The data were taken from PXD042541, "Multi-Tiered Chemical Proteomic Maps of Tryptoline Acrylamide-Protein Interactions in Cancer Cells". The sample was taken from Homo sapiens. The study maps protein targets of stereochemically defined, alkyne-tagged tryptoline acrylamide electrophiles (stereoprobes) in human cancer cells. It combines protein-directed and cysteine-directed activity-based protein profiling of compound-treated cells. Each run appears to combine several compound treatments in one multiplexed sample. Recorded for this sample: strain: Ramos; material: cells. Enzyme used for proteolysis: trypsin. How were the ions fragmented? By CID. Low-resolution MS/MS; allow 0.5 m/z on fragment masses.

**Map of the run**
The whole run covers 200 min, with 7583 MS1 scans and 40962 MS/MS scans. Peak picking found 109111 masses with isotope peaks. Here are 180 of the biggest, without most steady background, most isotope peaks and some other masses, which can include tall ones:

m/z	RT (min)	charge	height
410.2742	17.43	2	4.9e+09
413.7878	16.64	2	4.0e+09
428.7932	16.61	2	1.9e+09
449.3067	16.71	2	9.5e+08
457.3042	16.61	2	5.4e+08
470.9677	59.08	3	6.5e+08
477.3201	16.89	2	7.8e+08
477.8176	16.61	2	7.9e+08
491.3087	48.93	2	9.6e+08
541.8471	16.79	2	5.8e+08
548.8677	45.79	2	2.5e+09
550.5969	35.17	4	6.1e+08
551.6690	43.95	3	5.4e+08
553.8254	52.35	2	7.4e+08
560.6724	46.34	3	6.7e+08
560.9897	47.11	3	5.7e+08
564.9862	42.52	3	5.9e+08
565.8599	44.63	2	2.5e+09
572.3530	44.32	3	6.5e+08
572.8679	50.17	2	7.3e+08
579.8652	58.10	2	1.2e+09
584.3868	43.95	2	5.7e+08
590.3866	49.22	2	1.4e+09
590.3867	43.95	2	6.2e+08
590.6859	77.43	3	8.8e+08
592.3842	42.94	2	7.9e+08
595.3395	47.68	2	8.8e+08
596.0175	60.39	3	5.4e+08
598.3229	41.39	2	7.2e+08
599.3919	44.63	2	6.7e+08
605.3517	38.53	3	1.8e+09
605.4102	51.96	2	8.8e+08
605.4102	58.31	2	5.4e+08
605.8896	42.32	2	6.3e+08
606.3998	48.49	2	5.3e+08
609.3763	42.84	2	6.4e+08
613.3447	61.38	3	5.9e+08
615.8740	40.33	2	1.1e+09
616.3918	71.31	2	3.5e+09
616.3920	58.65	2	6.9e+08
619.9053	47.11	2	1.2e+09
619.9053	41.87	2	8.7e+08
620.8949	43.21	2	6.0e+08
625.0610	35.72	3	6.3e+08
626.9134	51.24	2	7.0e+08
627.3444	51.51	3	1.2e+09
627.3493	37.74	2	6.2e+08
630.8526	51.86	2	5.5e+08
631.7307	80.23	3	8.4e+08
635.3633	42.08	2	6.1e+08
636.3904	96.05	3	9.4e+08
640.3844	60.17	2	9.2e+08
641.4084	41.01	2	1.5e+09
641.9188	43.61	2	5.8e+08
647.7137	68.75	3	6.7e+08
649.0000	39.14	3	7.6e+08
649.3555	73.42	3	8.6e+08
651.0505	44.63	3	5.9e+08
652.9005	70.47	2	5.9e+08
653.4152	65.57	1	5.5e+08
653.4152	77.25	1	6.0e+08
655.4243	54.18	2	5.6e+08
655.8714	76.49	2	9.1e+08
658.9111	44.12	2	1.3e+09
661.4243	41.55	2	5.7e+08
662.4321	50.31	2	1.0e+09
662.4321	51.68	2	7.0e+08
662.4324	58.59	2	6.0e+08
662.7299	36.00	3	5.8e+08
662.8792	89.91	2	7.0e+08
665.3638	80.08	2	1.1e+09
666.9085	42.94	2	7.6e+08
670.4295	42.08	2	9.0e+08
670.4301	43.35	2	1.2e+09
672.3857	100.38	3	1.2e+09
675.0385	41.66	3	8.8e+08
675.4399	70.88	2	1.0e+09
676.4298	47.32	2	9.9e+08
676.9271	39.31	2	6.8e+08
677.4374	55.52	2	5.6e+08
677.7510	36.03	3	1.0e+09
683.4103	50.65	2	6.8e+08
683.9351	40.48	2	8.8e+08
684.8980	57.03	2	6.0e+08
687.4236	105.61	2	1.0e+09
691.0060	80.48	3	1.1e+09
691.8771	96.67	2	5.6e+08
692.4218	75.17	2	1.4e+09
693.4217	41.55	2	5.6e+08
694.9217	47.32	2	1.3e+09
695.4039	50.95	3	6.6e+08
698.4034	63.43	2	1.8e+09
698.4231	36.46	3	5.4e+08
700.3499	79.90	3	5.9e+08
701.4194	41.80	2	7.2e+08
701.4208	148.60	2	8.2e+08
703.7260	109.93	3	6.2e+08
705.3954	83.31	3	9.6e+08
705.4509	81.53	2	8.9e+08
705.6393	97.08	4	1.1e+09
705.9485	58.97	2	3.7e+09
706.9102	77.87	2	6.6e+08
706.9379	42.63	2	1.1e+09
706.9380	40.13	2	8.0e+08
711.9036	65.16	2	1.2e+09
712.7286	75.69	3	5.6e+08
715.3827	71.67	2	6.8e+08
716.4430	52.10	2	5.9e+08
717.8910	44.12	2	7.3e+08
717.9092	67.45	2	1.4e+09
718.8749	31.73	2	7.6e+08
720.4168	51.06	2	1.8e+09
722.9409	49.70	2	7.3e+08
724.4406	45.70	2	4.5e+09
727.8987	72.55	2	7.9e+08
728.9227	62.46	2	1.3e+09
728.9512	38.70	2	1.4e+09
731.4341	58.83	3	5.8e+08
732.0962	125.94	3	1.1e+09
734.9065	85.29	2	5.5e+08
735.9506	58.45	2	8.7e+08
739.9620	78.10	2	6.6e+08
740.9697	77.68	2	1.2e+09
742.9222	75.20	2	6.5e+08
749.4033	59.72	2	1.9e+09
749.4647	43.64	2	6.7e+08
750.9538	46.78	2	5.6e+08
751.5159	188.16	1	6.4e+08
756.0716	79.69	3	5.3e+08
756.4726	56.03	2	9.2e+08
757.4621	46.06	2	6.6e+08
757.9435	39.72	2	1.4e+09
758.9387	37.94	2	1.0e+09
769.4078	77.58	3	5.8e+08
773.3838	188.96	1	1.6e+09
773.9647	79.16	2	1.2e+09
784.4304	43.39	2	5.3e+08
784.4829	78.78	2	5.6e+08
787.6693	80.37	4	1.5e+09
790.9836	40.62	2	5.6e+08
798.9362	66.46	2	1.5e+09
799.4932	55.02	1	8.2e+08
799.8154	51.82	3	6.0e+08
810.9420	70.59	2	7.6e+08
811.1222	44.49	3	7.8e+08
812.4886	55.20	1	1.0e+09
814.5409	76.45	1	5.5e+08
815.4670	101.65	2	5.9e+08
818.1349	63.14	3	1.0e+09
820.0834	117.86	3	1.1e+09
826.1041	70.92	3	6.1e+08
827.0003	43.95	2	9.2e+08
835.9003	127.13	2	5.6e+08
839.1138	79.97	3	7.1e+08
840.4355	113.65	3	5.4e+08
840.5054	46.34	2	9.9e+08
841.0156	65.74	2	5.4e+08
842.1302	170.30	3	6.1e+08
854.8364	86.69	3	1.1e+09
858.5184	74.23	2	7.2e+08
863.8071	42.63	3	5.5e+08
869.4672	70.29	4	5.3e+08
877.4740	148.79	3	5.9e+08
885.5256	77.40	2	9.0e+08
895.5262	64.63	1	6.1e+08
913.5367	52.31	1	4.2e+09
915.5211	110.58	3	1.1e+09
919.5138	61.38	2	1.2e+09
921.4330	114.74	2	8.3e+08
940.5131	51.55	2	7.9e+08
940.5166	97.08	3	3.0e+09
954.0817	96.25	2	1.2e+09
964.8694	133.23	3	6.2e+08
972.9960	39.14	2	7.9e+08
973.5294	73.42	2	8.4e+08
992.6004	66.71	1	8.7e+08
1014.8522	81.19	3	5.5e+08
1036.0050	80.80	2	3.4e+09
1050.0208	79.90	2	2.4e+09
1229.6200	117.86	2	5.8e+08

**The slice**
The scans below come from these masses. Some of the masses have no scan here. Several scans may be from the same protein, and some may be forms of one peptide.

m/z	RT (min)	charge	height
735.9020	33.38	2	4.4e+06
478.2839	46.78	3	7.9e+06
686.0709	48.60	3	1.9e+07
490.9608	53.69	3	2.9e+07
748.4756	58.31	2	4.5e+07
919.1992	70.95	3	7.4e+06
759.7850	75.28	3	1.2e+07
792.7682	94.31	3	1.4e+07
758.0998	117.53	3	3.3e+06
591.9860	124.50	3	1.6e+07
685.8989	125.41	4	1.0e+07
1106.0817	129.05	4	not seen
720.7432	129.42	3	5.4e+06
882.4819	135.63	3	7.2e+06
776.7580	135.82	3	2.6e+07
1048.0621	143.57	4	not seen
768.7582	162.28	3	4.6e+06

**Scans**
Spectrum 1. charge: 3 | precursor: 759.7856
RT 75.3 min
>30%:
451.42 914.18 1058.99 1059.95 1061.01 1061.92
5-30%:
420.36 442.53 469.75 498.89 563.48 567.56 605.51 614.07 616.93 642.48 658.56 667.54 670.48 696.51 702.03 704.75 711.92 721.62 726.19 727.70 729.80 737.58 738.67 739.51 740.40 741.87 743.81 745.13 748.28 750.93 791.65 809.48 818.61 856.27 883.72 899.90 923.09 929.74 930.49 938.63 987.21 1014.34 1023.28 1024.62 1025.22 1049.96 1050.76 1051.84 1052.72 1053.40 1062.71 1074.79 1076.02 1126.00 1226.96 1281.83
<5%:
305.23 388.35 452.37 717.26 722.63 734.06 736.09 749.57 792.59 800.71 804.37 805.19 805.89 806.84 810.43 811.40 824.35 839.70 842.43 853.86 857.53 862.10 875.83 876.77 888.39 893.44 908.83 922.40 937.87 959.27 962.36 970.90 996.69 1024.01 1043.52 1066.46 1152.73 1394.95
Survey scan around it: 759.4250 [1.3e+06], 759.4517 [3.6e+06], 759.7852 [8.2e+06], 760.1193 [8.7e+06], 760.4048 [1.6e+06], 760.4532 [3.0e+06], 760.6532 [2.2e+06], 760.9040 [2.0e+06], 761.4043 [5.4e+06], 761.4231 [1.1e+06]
Assignment: (+304.21)-DFENQITELK(+304.21)K(+304.21)
Estimated probability: 0.99
Competing matches: none
Protein: CDK5 regulatory subunit-associated protein 2 (CDK5RAP2, Q96SN8)
Identified fragments:
451.42  y1+ +K(+304.21)
883.72  y2+ +K(+304.21)
442.53  y2++
498.89  y3++ +L
563.48  y4++ +E
1226.96  y5+ +T
614.07  y5++
791.65  y8++ +NQI
856.27  y9++ +E
929.74  y10++ +F
420.36  b1+ +(+304.21)-D
696.51  b3+ +FE
938.63  b5+ +NQ
1152.73  b7+ +IT
1281.83  b8+ +E
1394.95  b9+ +L
914.18  b10++ +K(+304.21)
452.37  y1+ 13C

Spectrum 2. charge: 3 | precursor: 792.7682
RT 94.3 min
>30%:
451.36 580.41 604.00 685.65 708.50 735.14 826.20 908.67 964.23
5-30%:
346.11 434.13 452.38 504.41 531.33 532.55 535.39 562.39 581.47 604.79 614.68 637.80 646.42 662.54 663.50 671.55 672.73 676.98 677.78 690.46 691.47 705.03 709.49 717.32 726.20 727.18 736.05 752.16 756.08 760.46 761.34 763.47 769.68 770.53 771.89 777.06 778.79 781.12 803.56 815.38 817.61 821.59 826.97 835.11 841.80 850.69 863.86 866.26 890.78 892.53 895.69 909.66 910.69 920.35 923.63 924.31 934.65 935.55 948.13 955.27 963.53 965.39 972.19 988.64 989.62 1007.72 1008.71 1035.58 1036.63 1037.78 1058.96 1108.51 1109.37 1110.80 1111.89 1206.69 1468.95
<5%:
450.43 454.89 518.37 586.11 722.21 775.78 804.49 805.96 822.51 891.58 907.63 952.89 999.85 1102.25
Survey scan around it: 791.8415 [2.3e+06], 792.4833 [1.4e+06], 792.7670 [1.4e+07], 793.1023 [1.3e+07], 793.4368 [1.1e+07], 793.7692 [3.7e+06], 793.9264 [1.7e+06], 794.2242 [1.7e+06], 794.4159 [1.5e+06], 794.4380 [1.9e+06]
Assignment: (+304.21)-AAQDLMTNGYVSLQEK(+304.21)
Estimated probability: 0.99
Competing matches: none
Protein: S-adenosyl-L-methionine-dependent tRNA 4-demethylwyosine synthase TYW1 (TYW1, Q9NV66)
Identified fragments:
451.36  y1+ +K(+304.21)
580.41  y2+ +E
708.50  y3+ +Q
821.59  y4+ +L
908.67  y5+ +S
454.89  y5++
1007.72  y6+ +V
504.41  y6++
671.55  y9++ +NGY
722.21  y10++ +T
690.46  b4+
803.56  b5+ +L
934.65  b6+ +M
1035.58  b7+ +T
1206.69  b9+ +NG
604.00  b9++
685.65  b10++ +Y
1468.95  b11+ +V
735.14  b11++
963.53  b15++
726.20  b11-H2O++
769.68  b12-H2O++
826.20  b13-H2O++
662.54  y9-H2O++ or a4+
778.79  b12++ or y11-H2O++
452.38  y1+ 13C
581.47  y2+ 13C
709.49  y3+ 13C
804.49  b5+ 13C
822.51  y4+ 13C
909.66  y5+ 13C
935.55  b6+ 13C
1008.71  y6+ 13C

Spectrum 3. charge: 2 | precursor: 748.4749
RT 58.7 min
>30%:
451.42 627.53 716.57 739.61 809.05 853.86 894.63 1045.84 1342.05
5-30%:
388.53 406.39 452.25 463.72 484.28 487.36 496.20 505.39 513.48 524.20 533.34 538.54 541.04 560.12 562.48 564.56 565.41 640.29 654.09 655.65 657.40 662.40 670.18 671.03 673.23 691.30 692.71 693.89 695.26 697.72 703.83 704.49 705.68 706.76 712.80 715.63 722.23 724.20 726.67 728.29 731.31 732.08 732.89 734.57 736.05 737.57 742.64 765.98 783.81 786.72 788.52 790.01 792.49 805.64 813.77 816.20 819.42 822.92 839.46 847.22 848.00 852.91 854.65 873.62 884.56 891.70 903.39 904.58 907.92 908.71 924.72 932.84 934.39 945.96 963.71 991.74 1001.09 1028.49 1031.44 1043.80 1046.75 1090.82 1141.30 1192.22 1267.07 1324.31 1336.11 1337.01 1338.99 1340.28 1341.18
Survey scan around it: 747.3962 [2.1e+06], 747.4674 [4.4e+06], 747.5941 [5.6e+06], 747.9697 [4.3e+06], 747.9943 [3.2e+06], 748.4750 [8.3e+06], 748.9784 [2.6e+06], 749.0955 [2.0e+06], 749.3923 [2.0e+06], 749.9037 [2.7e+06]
Assignment: (+304.21)-TVGEQLLK(+304.21)
Estimated probability: 0.99
Competing matches: none
Protein: Guanine nucleotide exchange factor subunit RIC1 (RIC1, Q4ADV7)
Identified fragments:
451.42  y1+ +K(+304.21)
564.56  y2+ +L
805.64  y4+ +QL
991.74  y6+ +GE
1090.82  y7+ +V
406.39  b1+ +(+304.21)-T
505.39  b2+ +V
562.48  b3+ +G
819.42  b5+ +EQ
1045.84  b7+ +LL
487.36  b2-H2O+
739.61  prec-H2O++
452.25  y1+ 13C
1046.75  b7+ 13C

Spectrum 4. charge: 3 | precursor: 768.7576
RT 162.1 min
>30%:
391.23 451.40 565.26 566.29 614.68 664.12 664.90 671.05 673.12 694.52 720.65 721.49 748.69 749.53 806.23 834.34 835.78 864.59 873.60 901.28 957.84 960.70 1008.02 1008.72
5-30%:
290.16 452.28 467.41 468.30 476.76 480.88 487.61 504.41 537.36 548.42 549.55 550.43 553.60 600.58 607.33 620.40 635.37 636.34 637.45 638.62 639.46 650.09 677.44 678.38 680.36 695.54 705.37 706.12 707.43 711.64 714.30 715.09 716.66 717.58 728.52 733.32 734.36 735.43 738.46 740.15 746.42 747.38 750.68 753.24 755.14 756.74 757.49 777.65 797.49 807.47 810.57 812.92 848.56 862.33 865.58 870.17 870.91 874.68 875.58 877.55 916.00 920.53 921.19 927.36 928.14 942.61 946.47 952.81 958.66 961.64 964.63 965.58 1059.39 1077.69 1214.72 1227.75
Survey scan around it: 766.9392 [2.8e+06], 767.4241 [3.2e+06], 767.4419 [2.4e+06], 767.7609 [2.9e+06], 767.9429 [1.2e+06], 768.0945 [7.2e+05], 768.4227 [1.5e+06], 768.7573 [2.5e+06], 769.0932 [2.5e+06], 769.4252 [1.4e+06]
Assignment: (+304.21)-LSDPGVSPAVLSLEMLTDR
Estimated probability: 0.99
Competing matches: none
Protein: Tyrosine-protein kinase JAK3 (JAK3, P52333)
Identified fragments:
290.16  y2+ +DR
391.23  y3+ +T
504.41  y4+ +L
635.37  y5+ +M
877.55  y7+ +LE
964.63  y8+ +S
1077.69  y9+ +L
673.12  y12++ +PAV
716.66  y13++ +S
620.40  b3+ +(+304.21)-LSD
873.60  b6+ +PGV
960.70  b7+ +S
565.26  b9++ +PA
1227.75  b10+ +V
614.68  b10++
671.05  b11++ +L
835.78  b14++ +SLE
901.28  b15++ +M
957.84  b16++ +L
1008.02  b17++ +T
942.61  b7-H2O+
746.42  y6-H2O+ or a5+
636.34  y5+ 13C
874.68  b6+ 13C
961.64  b7+ 13C
965.58  y8+ 13C

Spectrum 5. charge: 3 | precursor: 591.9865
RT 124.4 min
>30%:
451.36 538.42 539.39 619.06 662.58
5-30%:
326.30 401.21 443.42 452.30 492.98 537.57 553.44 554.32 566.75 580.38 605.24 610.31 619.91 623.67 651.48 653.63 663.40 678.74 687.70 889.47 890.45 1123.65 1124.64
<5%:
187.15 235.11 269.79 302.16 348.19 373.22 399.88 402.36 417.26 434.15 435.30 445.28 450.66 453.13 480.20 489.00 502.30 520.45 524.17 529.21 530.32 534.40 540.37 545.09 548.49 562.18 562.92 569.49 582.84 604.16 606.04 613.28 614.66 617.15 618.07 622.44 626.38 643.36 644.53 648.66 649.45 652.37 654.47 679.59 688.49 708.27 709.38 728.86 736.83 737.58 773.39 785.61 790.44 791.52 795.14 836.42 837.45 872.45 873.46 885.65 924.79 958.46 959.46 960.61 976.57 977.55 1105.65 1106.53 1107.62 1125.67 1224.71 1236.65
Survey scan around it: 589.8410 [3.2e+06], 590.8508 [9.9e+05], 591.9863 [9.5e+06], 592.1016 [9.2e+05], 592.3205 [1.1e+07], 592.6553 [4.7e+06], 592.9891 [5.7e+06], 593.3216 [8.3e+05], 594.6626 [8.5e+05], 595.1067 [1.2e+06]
Assignment: unassigned

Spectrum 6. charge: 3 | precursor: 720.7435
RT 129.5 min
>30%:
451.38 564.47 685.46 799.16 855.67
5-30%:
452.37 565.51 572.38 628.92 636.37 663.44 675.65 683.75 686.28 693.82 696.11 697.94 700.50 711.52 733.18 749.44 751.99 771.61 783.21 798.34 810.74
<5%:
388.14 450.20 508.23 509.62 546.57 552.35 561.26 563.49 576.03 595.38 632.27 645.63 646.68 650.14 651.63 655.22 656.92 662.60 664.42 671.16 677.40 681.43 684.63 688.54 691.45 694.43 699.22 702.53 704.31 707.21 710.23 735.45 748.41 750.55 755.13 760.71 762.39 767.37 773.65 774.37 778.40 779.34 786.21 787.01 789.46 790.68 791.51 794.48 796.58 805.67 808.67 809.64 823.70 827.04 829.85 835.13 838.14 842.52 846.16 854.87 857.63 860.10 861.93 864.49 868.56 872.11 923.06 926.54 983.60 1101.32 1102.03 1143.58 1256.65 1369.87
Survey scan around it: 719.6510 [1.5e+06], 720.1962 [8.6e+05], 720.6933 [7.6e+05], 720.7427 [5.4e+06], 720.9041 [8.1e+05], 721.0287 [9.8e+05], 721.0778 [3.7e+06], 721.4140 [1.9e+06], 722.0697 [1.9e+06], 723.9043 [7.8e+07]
Assignment: (+304.21)-QSSDYEELIQVLK(+304.21)
Estimated probability: 0.99
Competing matches: none
Protein: CDK5 regulatory subunit-associated protein 2 (CDK5RAP2, Q96SN8)
Identified fragments:
451.38  y1+ +K(+304.21)
564.47  y2+ +L
663.44  y3+ +V
791.51  y4+ +Q
1143.58  b7+
572.38  b7++
1256.65  b8+ +L
628.92  b8++
1369.87  b9+ +I
685.46  b9++
749.44  b10++ +Q
799.16  b11++ +V
855.67  b12++ +L
452.37  y1+ 13C
565.51  y2+ 13C
664.42  y3+ 13C

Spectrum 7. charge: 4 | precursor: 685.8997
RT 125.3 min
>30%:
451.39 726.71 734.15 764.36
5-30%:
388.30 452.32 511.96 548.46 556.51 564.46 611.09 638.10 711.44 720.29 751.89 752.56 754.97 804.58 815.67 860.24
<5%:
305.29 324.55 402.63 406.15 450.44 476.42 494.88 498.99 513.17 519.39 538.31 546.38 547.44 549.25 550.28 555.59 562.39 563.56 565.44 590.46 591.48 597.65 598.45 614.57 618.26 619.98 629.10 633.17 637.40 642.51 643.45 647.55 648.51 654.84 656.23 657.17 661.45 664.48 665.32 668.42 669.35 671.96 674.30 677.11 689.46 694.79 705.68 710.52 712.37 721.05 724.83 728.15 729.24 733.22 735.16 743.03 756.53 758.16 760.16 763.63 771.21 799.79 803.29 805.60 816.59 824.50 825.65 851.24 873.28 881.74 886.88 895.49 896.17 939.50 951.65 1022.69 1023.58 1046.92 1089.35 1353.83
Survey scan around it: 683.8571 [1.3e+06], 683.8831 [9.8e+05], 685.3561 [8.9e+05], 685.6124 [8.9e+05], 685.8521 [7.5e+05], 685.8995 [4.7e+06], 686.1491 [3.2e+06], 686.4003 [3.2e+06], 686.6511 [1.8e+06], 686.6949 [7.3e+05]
Assignment: (+304.21)-TIAVDFASEDIYDK(+304.21)IK(+304.21)
Estimated probability: 0.99
Competing matches: none
Protein: Very-long-chain 3-oxoacyl-CoA reductase (HSD17B12, Q53GQ0)
Identified fragments:
451.39  y1+ +K(+304.21)
564.46  y2+ +I
498.99  y3++ +K(+304.21)
556.51  y4++ +D
638.10  y5++ +Y
860.24  y9++
519.39  b2+ +(+304.21)-TI
590.46  b3+ +A
804.58  b5+ +VD
951.65  b6+ +F
1022.69  b7+ +A
511.96  b7++
555.59  b8++ +S
619.98  b9++ +E
734.15  b11++ +DI
815.67  b12++ +Y
1089.35  b14++ +DK(+304.21)
668.42  b10-H2O++
452.32  y1+ 13C
565.44  y2+ 13C
591.48  b3+ 13C
805.60  b5+ 13C
1023.58  b7+ 13C

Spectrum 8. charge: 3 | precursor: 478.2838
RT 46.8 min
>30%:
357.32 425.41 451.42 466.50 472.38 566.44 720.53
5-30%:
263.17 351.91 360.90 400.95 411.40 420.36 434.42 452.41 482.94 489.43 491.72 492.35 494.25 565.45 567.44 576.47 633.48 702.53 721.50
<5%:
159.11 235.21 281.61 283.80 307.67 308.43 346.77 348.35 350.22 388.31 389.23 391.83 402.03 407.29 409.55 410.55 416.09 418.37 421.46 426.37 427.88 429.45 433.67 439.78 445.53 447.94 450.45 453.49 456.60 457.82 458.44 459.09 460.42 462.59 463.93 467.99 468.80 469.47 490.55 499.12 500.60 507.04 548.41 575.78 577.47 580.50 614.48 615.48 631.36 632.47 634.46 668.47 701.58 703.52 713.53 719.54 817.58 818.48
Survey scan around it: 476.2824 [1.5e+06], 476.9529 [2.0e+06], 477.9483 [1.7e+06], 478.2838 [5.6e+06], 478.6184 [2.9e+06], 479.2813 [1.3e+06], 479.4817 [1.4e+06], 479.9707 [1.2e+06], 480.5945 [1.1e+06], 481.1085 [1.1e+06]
Assignment: (+304.21)-LASGSFDK(+304.21)
Estimated probability: 0.99
Competing matches: none
Protein: THO complex subunit 3 (THOC3, Q96J01) (or a close relative)
Identified fragments:
451.42  y1+ +K(+304.21)
566.44  y2+ +D
283.80  y2++
713.53  y3+ +F
357.32  y3++
400.95  y4++ +S
429.45  y5++ +G
418.37  b1+ +(+304.21)-L
489.43  b2+ +A
576.47  b3+ +S
633.48  b4+ +G
720.53  b5+ +S
360.90  b5++
491.72  b7++ +FD
420.36  y5-H2O++
615.48  b4-H2O+
702.53  b5-H2O+
351.91  b5-H2O++
425.41  b6-H2O++
482.94  b7-H2O++
434.42  b6++ or y1-NH3+
472.38  prec-H2O+++
452.41  y1+ 13C
490.55  b2+ 13C
567.44  y2+ 13C
577.47  b3+ 13C
634.46  b4+ 13C
703.52  b5-H2O+ 13C
721.50  b5+ 13C

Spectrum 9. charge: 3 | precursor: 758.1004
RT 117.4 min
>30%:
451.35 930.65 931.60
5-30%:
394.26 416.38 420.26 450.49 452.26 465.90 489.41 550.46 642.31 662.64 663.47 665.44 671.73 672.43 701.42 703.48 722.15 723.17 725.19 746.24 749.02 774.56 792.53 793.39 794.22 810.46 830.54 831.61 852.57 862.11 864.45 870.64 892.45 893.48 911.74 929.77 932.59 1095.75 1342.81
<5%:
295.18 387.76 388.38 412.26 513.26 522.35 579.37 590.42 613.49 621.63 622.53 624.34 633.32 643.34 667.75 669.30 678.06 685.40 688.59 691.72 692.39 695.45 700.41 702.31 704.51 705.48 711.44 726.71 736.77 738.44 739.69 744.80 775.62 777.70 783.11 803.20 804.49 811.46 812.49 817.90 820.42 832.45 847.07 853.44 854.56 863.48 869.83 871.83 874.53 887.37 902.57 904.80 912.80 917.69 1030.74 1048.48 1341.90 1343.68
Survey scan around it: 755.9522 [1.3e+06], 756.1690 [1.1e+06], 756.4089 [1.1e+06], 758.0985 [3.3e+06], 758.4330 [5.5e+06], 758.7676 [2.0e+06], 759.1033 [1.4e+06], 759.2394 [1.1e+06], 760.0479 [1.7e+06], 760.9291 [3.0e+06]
Assignment: no confident match

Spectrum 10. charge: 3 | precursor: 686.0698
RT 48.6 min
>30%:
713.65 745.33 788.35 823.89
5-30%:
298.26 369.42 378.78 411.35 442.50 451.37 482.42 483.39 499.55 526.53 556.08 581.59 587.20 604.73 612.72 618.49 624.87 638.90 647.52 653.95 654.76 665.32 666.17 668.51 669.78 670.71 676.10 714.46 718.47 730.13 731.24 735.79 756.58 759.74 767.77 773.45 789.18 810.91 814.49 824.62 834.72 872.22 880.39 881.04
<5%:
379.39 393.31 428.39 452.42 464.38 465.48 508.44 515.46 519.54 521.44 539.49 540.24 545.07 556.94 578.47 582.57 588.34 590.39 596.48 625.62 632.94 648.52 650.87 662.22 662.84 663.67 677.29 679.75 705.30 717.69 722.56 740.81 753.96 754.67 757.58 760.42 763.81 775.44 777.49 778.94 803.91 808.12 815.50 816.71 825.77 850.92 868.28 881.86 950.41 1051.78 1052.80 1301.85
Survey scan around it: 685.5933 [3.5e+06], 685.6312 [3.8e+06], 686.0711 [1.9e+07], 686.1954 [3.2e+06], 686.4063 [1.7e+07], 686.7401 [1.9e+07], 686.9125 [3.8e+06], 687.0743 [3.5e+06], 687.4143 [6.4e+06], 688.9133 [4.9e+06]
Assignment: SPLLAGGSPPQPVVPAHK(+304.21)
Estimated probability: 0.99
Competing matches: none
Protein: Nucleoporin NUP35 (NUP35, Q8NFH5)
Identified fragments:
451.37  y1+ +K(+304.21)
756.58  y4+ +PAH
378.78  y4++
1051.78  y7+ +PVV
731.24  y11++
759.74  y12++ +G
788.35  y13++ +G
823.89  y14++ +A
880.39  y15++ +L
587.20  y15+++
624.87  y16+++ +L
298.26  b3+ +SPL
411.35  b4+ +L
482.42  b5+ +A
539.49  b6+ +G
596.48  b7+ +G
464.38  b5-H2O+
521.44  b6-H2O+
665.32  b8-H2O+
452.42  y1+ 13C
483.39  b5+ 13C
666.17  b8-H2O+ 13C
757.58  y4+ 13C
1052.80  y7+ 13C

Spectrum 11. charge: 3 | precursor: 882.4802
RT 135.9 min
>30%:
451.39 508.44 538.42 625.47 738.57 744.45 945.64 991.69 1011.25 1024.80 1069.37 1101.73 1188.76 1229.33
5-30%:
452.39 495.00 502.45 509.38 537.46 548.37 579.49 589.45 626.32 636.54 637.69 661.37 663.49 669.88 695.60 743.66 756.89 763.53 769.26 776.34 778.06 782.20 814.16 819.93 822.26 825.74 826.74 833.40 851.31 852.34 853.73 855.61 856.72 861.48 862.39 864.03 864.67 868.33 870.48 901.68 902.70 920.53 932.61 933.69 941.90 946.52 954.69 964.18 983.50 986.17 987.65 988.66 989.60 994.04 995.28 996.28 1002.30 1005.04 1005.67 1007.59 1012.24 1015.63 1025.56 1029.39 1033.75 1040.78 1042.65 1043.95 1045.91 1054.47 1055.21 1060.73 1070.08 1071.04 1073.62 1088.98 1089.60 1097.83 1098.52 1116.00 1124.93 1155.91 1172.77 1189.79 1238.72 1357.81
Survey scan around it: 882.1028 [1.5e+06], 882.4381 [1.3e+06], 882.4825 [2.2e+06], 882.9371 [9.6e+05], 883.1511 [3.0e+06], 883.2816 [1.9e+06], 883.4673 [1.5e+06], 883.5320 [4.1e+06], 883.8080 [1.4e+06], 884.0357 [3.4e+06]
Assignment: (+304.21)-ENPEDVLSPTSVATYLSSK(+304.21)
Estimated probability: 0.99
Competing matches: none
Protein: CDK5 regulatory subunit-associated protein 2 (CDK5RAP2, Q96SN8)
Identified fragments:
451.39  y1+ +K(+304.21)
538.42  y2+ +S
625.47  y3+ +S
738.57  y4+ +L
901.68  y5+ +Y
537.46  y7++ +AT
1172.77  y8+ +V
548.37  b2+ +(+304.21)-EN
495.00  b6++
1101.73  b7+ +L
1188.76  b8+ +S
954.69  b15++
1011.25  b16++ +L
945.64  b15-H2O++
861.48  a5+
452.39  y1+ 13C
626.32  y3+ 13C
1189.79  b8+ 13C

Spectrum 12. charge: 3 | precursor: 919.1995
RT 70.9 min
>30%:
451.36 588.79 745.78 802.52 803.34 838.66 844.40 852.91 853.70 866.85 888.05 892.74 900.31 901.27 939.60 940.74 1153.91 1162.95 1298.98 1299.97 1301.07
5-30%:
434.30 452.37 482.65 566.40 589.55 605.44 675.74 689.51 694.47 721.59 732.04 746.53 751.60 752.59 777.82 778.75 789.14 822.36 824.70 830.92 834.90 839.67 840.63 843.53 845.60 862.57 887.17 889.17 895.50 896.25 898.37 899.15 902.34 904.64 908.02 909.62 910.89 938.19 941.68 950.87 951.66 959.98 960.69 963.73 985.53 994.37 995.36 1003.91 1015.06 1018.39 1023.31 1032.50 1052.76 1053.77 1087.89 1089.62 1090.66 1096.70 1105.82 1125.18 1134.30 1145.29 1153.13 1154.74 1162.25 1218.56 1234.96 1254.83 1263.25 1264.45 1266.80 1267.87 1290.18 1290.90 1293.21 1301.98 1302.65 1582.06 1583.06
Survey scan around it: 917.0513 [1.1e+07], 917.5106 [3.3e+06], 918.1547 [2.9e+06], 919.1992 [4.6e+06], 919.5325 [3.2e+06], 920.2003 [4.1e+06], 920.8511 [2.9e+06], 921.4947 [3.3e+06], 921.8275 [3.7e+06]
Assignment: (+304.21)-EPK(+304.21)PDSNLLTITSGQDK(+304.21)
Estimated probability: 0.99
Competing matches: none
Protein: Protein AF-9 (MLLT3, P42568)
Identified fragments:
451.36  y1+ +K(+304.21)
566.40  y2+ +D
694.47  y3+ +Q
751.60  y4+ +G
838.66  y5+ +S
939.60  y6+ +T
1052.76  y7+ +I
1266.80  y9+ +LT
963.73  b3+ +(+304.21)-EPK(+304.21)
482.65  b3++
588.79  b5++ +PD
745.78  b8++ +SNL
852.91  b10++ +LT
959.98  b12++ +IT
900.31  b11-H2O++
452.37  y1+ 13C
1053.77  y7+ 13C

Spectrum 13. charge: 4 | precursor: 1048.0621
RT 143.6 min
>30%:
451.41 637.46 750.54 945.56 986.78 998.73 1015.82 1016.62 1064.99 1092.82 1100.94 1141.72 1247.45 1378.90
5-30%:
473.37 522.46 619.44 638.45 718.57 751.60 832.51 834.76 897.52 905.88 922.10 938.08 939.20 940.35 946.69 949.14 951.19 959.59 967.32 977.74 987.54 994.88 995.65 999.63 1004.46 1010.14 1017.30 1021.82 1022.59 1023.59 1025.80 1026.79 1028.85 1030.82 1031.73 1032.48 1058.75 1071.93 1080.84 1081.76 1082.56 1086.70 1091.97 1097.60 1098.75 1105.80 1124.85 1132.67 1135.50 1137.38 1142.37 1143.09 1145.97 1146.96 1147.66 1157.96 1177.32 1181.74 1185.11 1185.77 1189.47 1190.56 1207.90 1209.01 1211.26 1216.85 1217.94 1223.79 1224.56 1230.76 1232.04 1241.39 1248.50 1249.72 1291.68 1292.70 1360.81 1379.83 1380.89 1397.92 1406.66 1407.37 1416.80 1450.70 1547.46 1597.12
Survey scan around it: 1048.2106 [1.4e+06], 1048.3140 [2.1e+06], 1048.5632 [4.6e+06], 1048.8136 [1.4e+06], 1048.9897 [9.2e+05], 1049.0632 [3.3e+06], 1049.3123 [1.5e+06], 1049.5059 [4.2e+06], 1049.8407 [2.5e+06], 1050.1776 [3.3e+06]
Assignment: (+304.21)-GENINIC(+57.02)WSPDGQTIAVGNK(+304.21)DDVVTFIDAK(+304.21)
Estimated probability: 0.99
Competing matches: none
Protein: THO complex subunit 3 (THOC3, Q96J01)
Identified fragments:
451.41  y1+ +K(+304.21)
522.46  y2+ +A
637.46  y3+ +D
750.54  y4+ +I
897.52  y5+ +F
998.73  y6+ +T
1097.60  y7+ +V
1015.82  y13++
1100.94  y15++ +AV
1207.90  y17++ +TI
905.88  y20+++ +DGQ
1028.85  y23+++ +WSP
718.57  b4+
832.51  b5+ +N
945.56  b6+ +I
1291.68  b8+ +C(+57.02)W
1378.90  b9+ +S
995.65  b15++
1080.84  b17++ +AV
619.44  y3-H2O+
986.78  b15-H2O++
473.37  b2-H2O+ or b6++
638.45  y3+ 13C
751.60  y4+ 13C
946.69  b6+ 13C
999.63  y6+ 13C
1292.70  b8+ 13C
1379.83  b9+ 13C

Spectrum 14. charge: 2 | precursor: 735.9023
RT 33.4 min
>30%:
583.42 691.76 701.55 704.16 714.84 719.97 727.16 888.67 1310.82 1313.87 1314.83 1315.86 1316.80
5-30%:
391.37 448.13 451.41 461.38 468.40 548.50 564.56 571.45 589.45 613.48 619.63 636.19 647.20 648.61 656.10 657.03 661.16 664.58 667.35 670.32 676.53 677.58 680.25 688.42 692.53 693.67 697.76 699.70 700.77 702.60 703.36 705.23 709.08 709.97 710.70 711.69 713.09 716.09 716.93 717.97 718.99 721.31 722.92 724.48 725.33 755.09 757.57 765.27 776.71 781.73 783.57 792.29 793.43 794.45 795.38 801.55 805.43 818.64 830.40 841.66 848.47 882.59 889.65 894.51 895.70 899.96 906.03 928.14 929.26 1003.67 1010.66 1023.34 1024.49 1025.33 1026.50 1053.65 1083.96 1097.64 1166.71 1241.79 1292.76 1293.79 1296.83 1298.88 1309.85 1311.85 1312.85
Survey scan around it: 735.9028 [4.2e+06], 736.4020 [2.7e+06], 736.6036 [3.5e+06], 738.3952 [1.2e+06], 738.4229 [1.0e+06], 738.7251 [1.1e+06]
Assignment: (+304.21)-YDSLVQSQAR
Estimated probability: 0.99
Competing matches: none
Protein: CDK5 regulatory subunit-associated protein 2 (CDK5RAP2, Q96SN8)
Identified fragments:
461.38  y4+
589.45  y5+ +Q
688.42  y6+ +V
801.55  y7+ +L
888.67  y8+ +S
1003.67  y9+ +D
468.40  b1+ +(+304.21)-Y
583.42  b2+ +D
882.59  b5+ +SLV
1010.66  b6+ +Q
1097.64  b7+ +S
1296.83  b9+ +QA
571.45  y5-H2O+
783.57  b4+ or y7-H2O+
727.16  prec-H2O++
889.65  y8+ 13C

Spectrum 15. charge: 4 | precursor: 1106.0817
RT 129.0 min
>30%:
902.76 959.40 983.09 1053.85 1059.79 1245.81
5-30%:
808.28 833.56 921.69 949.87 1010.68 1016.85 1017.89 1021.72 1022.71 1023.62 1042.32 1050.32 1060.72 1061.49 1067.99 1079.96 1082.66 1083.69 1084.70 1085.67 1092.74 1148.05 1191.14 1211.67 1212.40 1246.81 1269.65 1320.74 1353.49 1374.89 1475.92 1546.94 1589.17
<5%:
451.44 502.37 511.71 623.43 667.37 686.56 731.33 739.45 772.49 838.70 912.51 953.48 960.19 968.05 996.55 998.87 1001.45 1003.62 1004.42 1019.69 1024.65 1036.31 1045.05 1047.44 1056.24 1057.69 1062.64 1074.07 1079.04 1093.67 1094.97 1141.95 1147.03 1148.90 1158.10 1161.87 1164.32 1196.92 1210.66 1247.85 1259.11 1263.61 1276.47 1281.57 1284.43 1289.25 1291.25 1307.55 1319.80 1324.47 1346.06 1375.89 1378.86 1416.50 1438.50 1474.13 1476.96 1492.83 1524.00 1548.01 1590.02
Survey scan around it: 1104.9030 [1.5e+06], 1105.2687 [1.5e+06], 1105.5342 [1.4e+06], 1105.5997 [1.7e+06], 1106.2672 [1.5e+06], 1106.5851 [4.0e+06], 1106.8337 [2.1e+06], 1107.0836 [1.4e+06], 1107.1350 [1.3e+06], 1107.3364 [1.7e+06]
Assignment: (+304.21)-RPEAAK(+304.21)EEAAWASSSAGNPADGLATEPESVFALDVLR
Estimated probability: 0.98
Competing matches: none
Protein: Surfeit locus protein 6 (SURF6, O75683)
Identified fragments:
502.37  y4+
686.56  y6+ +AL
833.56  y7+ +F
1019.69  y9+ +SV
1245.81  y11+ +PE
1374.89  y12+ +E
1475.92  y13+ +T
1546.94  y14+ +A
1057.69  y20++
1211.67  b18++
1353.49  b21++ +PAD
902.76  b21+++
921.69  b22+++ +G
959.40  b23+++ +L
983.09  b24+++ +A
1016.85  b25+++ +T
1059.79  b26+++ +E
1053.85  b26-H2O+++
1246.81  y11+ 13C
1375.89  y12+ 13C
1476.96  y13+ 13C
1548.01  y14+ 13C

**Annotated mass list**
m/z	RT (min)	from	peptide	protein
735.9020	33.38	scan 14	(+304.21)-YDSLVQSQAR	CDK5RAP2
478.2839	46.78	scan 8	(+304.21)-LASGSFDK(+304.21)	THOC3 (or a close relative)
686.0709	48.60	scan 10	SPLLAGGSPPQPVVPAHK(+304.21)	NUP35
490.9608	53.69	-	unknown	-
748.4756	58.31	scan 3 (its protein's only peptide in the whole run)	(+304.21)-TVGEQLLK(+304.21)	RIC1 (rests on one peptide)
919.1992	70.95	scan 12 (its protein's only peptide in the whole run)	(+304.21)-EPK(+304.21)PDSNLLTITSGQDK(+304.21)	MLLT3 (rests on one peptide)
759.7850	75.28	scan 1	(+304.21)-DFENQITELK(+304.21)K(+304.21)	CDK5RAP2
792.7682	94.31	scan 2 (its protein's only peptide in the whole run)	(+304.21)-AAQDLMTNGYVSLQEK(+304.21)	TYW1 (rests on one peptide)
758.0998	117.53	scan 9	unknown	-
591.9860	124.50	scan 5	unknown	-
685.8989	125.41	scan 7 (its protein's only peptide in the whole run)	(+304.21)-TIAVDFASEDIYDK(+304.21)IK(+304.21)	HSD17B12 (rests on one peptide)
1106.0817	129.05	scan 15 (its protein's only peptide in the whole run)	(+304.21)-RPEAAK(+304.21)EEAAWASSSAGNPADGLATEPESVFALDVLR	SURF6 (rests on one peptide)
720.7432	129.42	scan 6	(+304.21)-QSSDYEELIQVLK(+304.21)	CDK5RAP2
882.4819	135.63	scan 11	(+304.21)-ENPEDVLSPTSVATYLSSK(+304.21)	CDK5RAP2
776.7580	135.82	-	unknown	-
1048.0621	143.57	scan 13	(+304.21)-GENINIC(+57.02)WSPDGQTIAVGNK(+304.21)DDVVTFIDAK(+304.21)	THOC3
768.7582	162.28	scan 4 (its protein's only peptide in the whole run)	(+304.21)-LSDPGVSPAVLSLEMLTDR	JAK3 (rests on one peptide)

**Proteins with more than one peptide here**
- Scans 1, 6, 11 and 14: 4 peptides of CDK5 regulatory subunit-associated protein 2 (CDK5RAP2, Q96SN8). These scans cover residues 62-72, 546-558, 1067-1085 and 1242-1251 of its 1893 residues.
- Scans 8 and 13: 2 peptides of THO complex subunit 3 (THOC3, Q96J01). These scans cover residues 70-77 and 142-171 of its 351 residues. 1 of the peptides could also come from a close relative.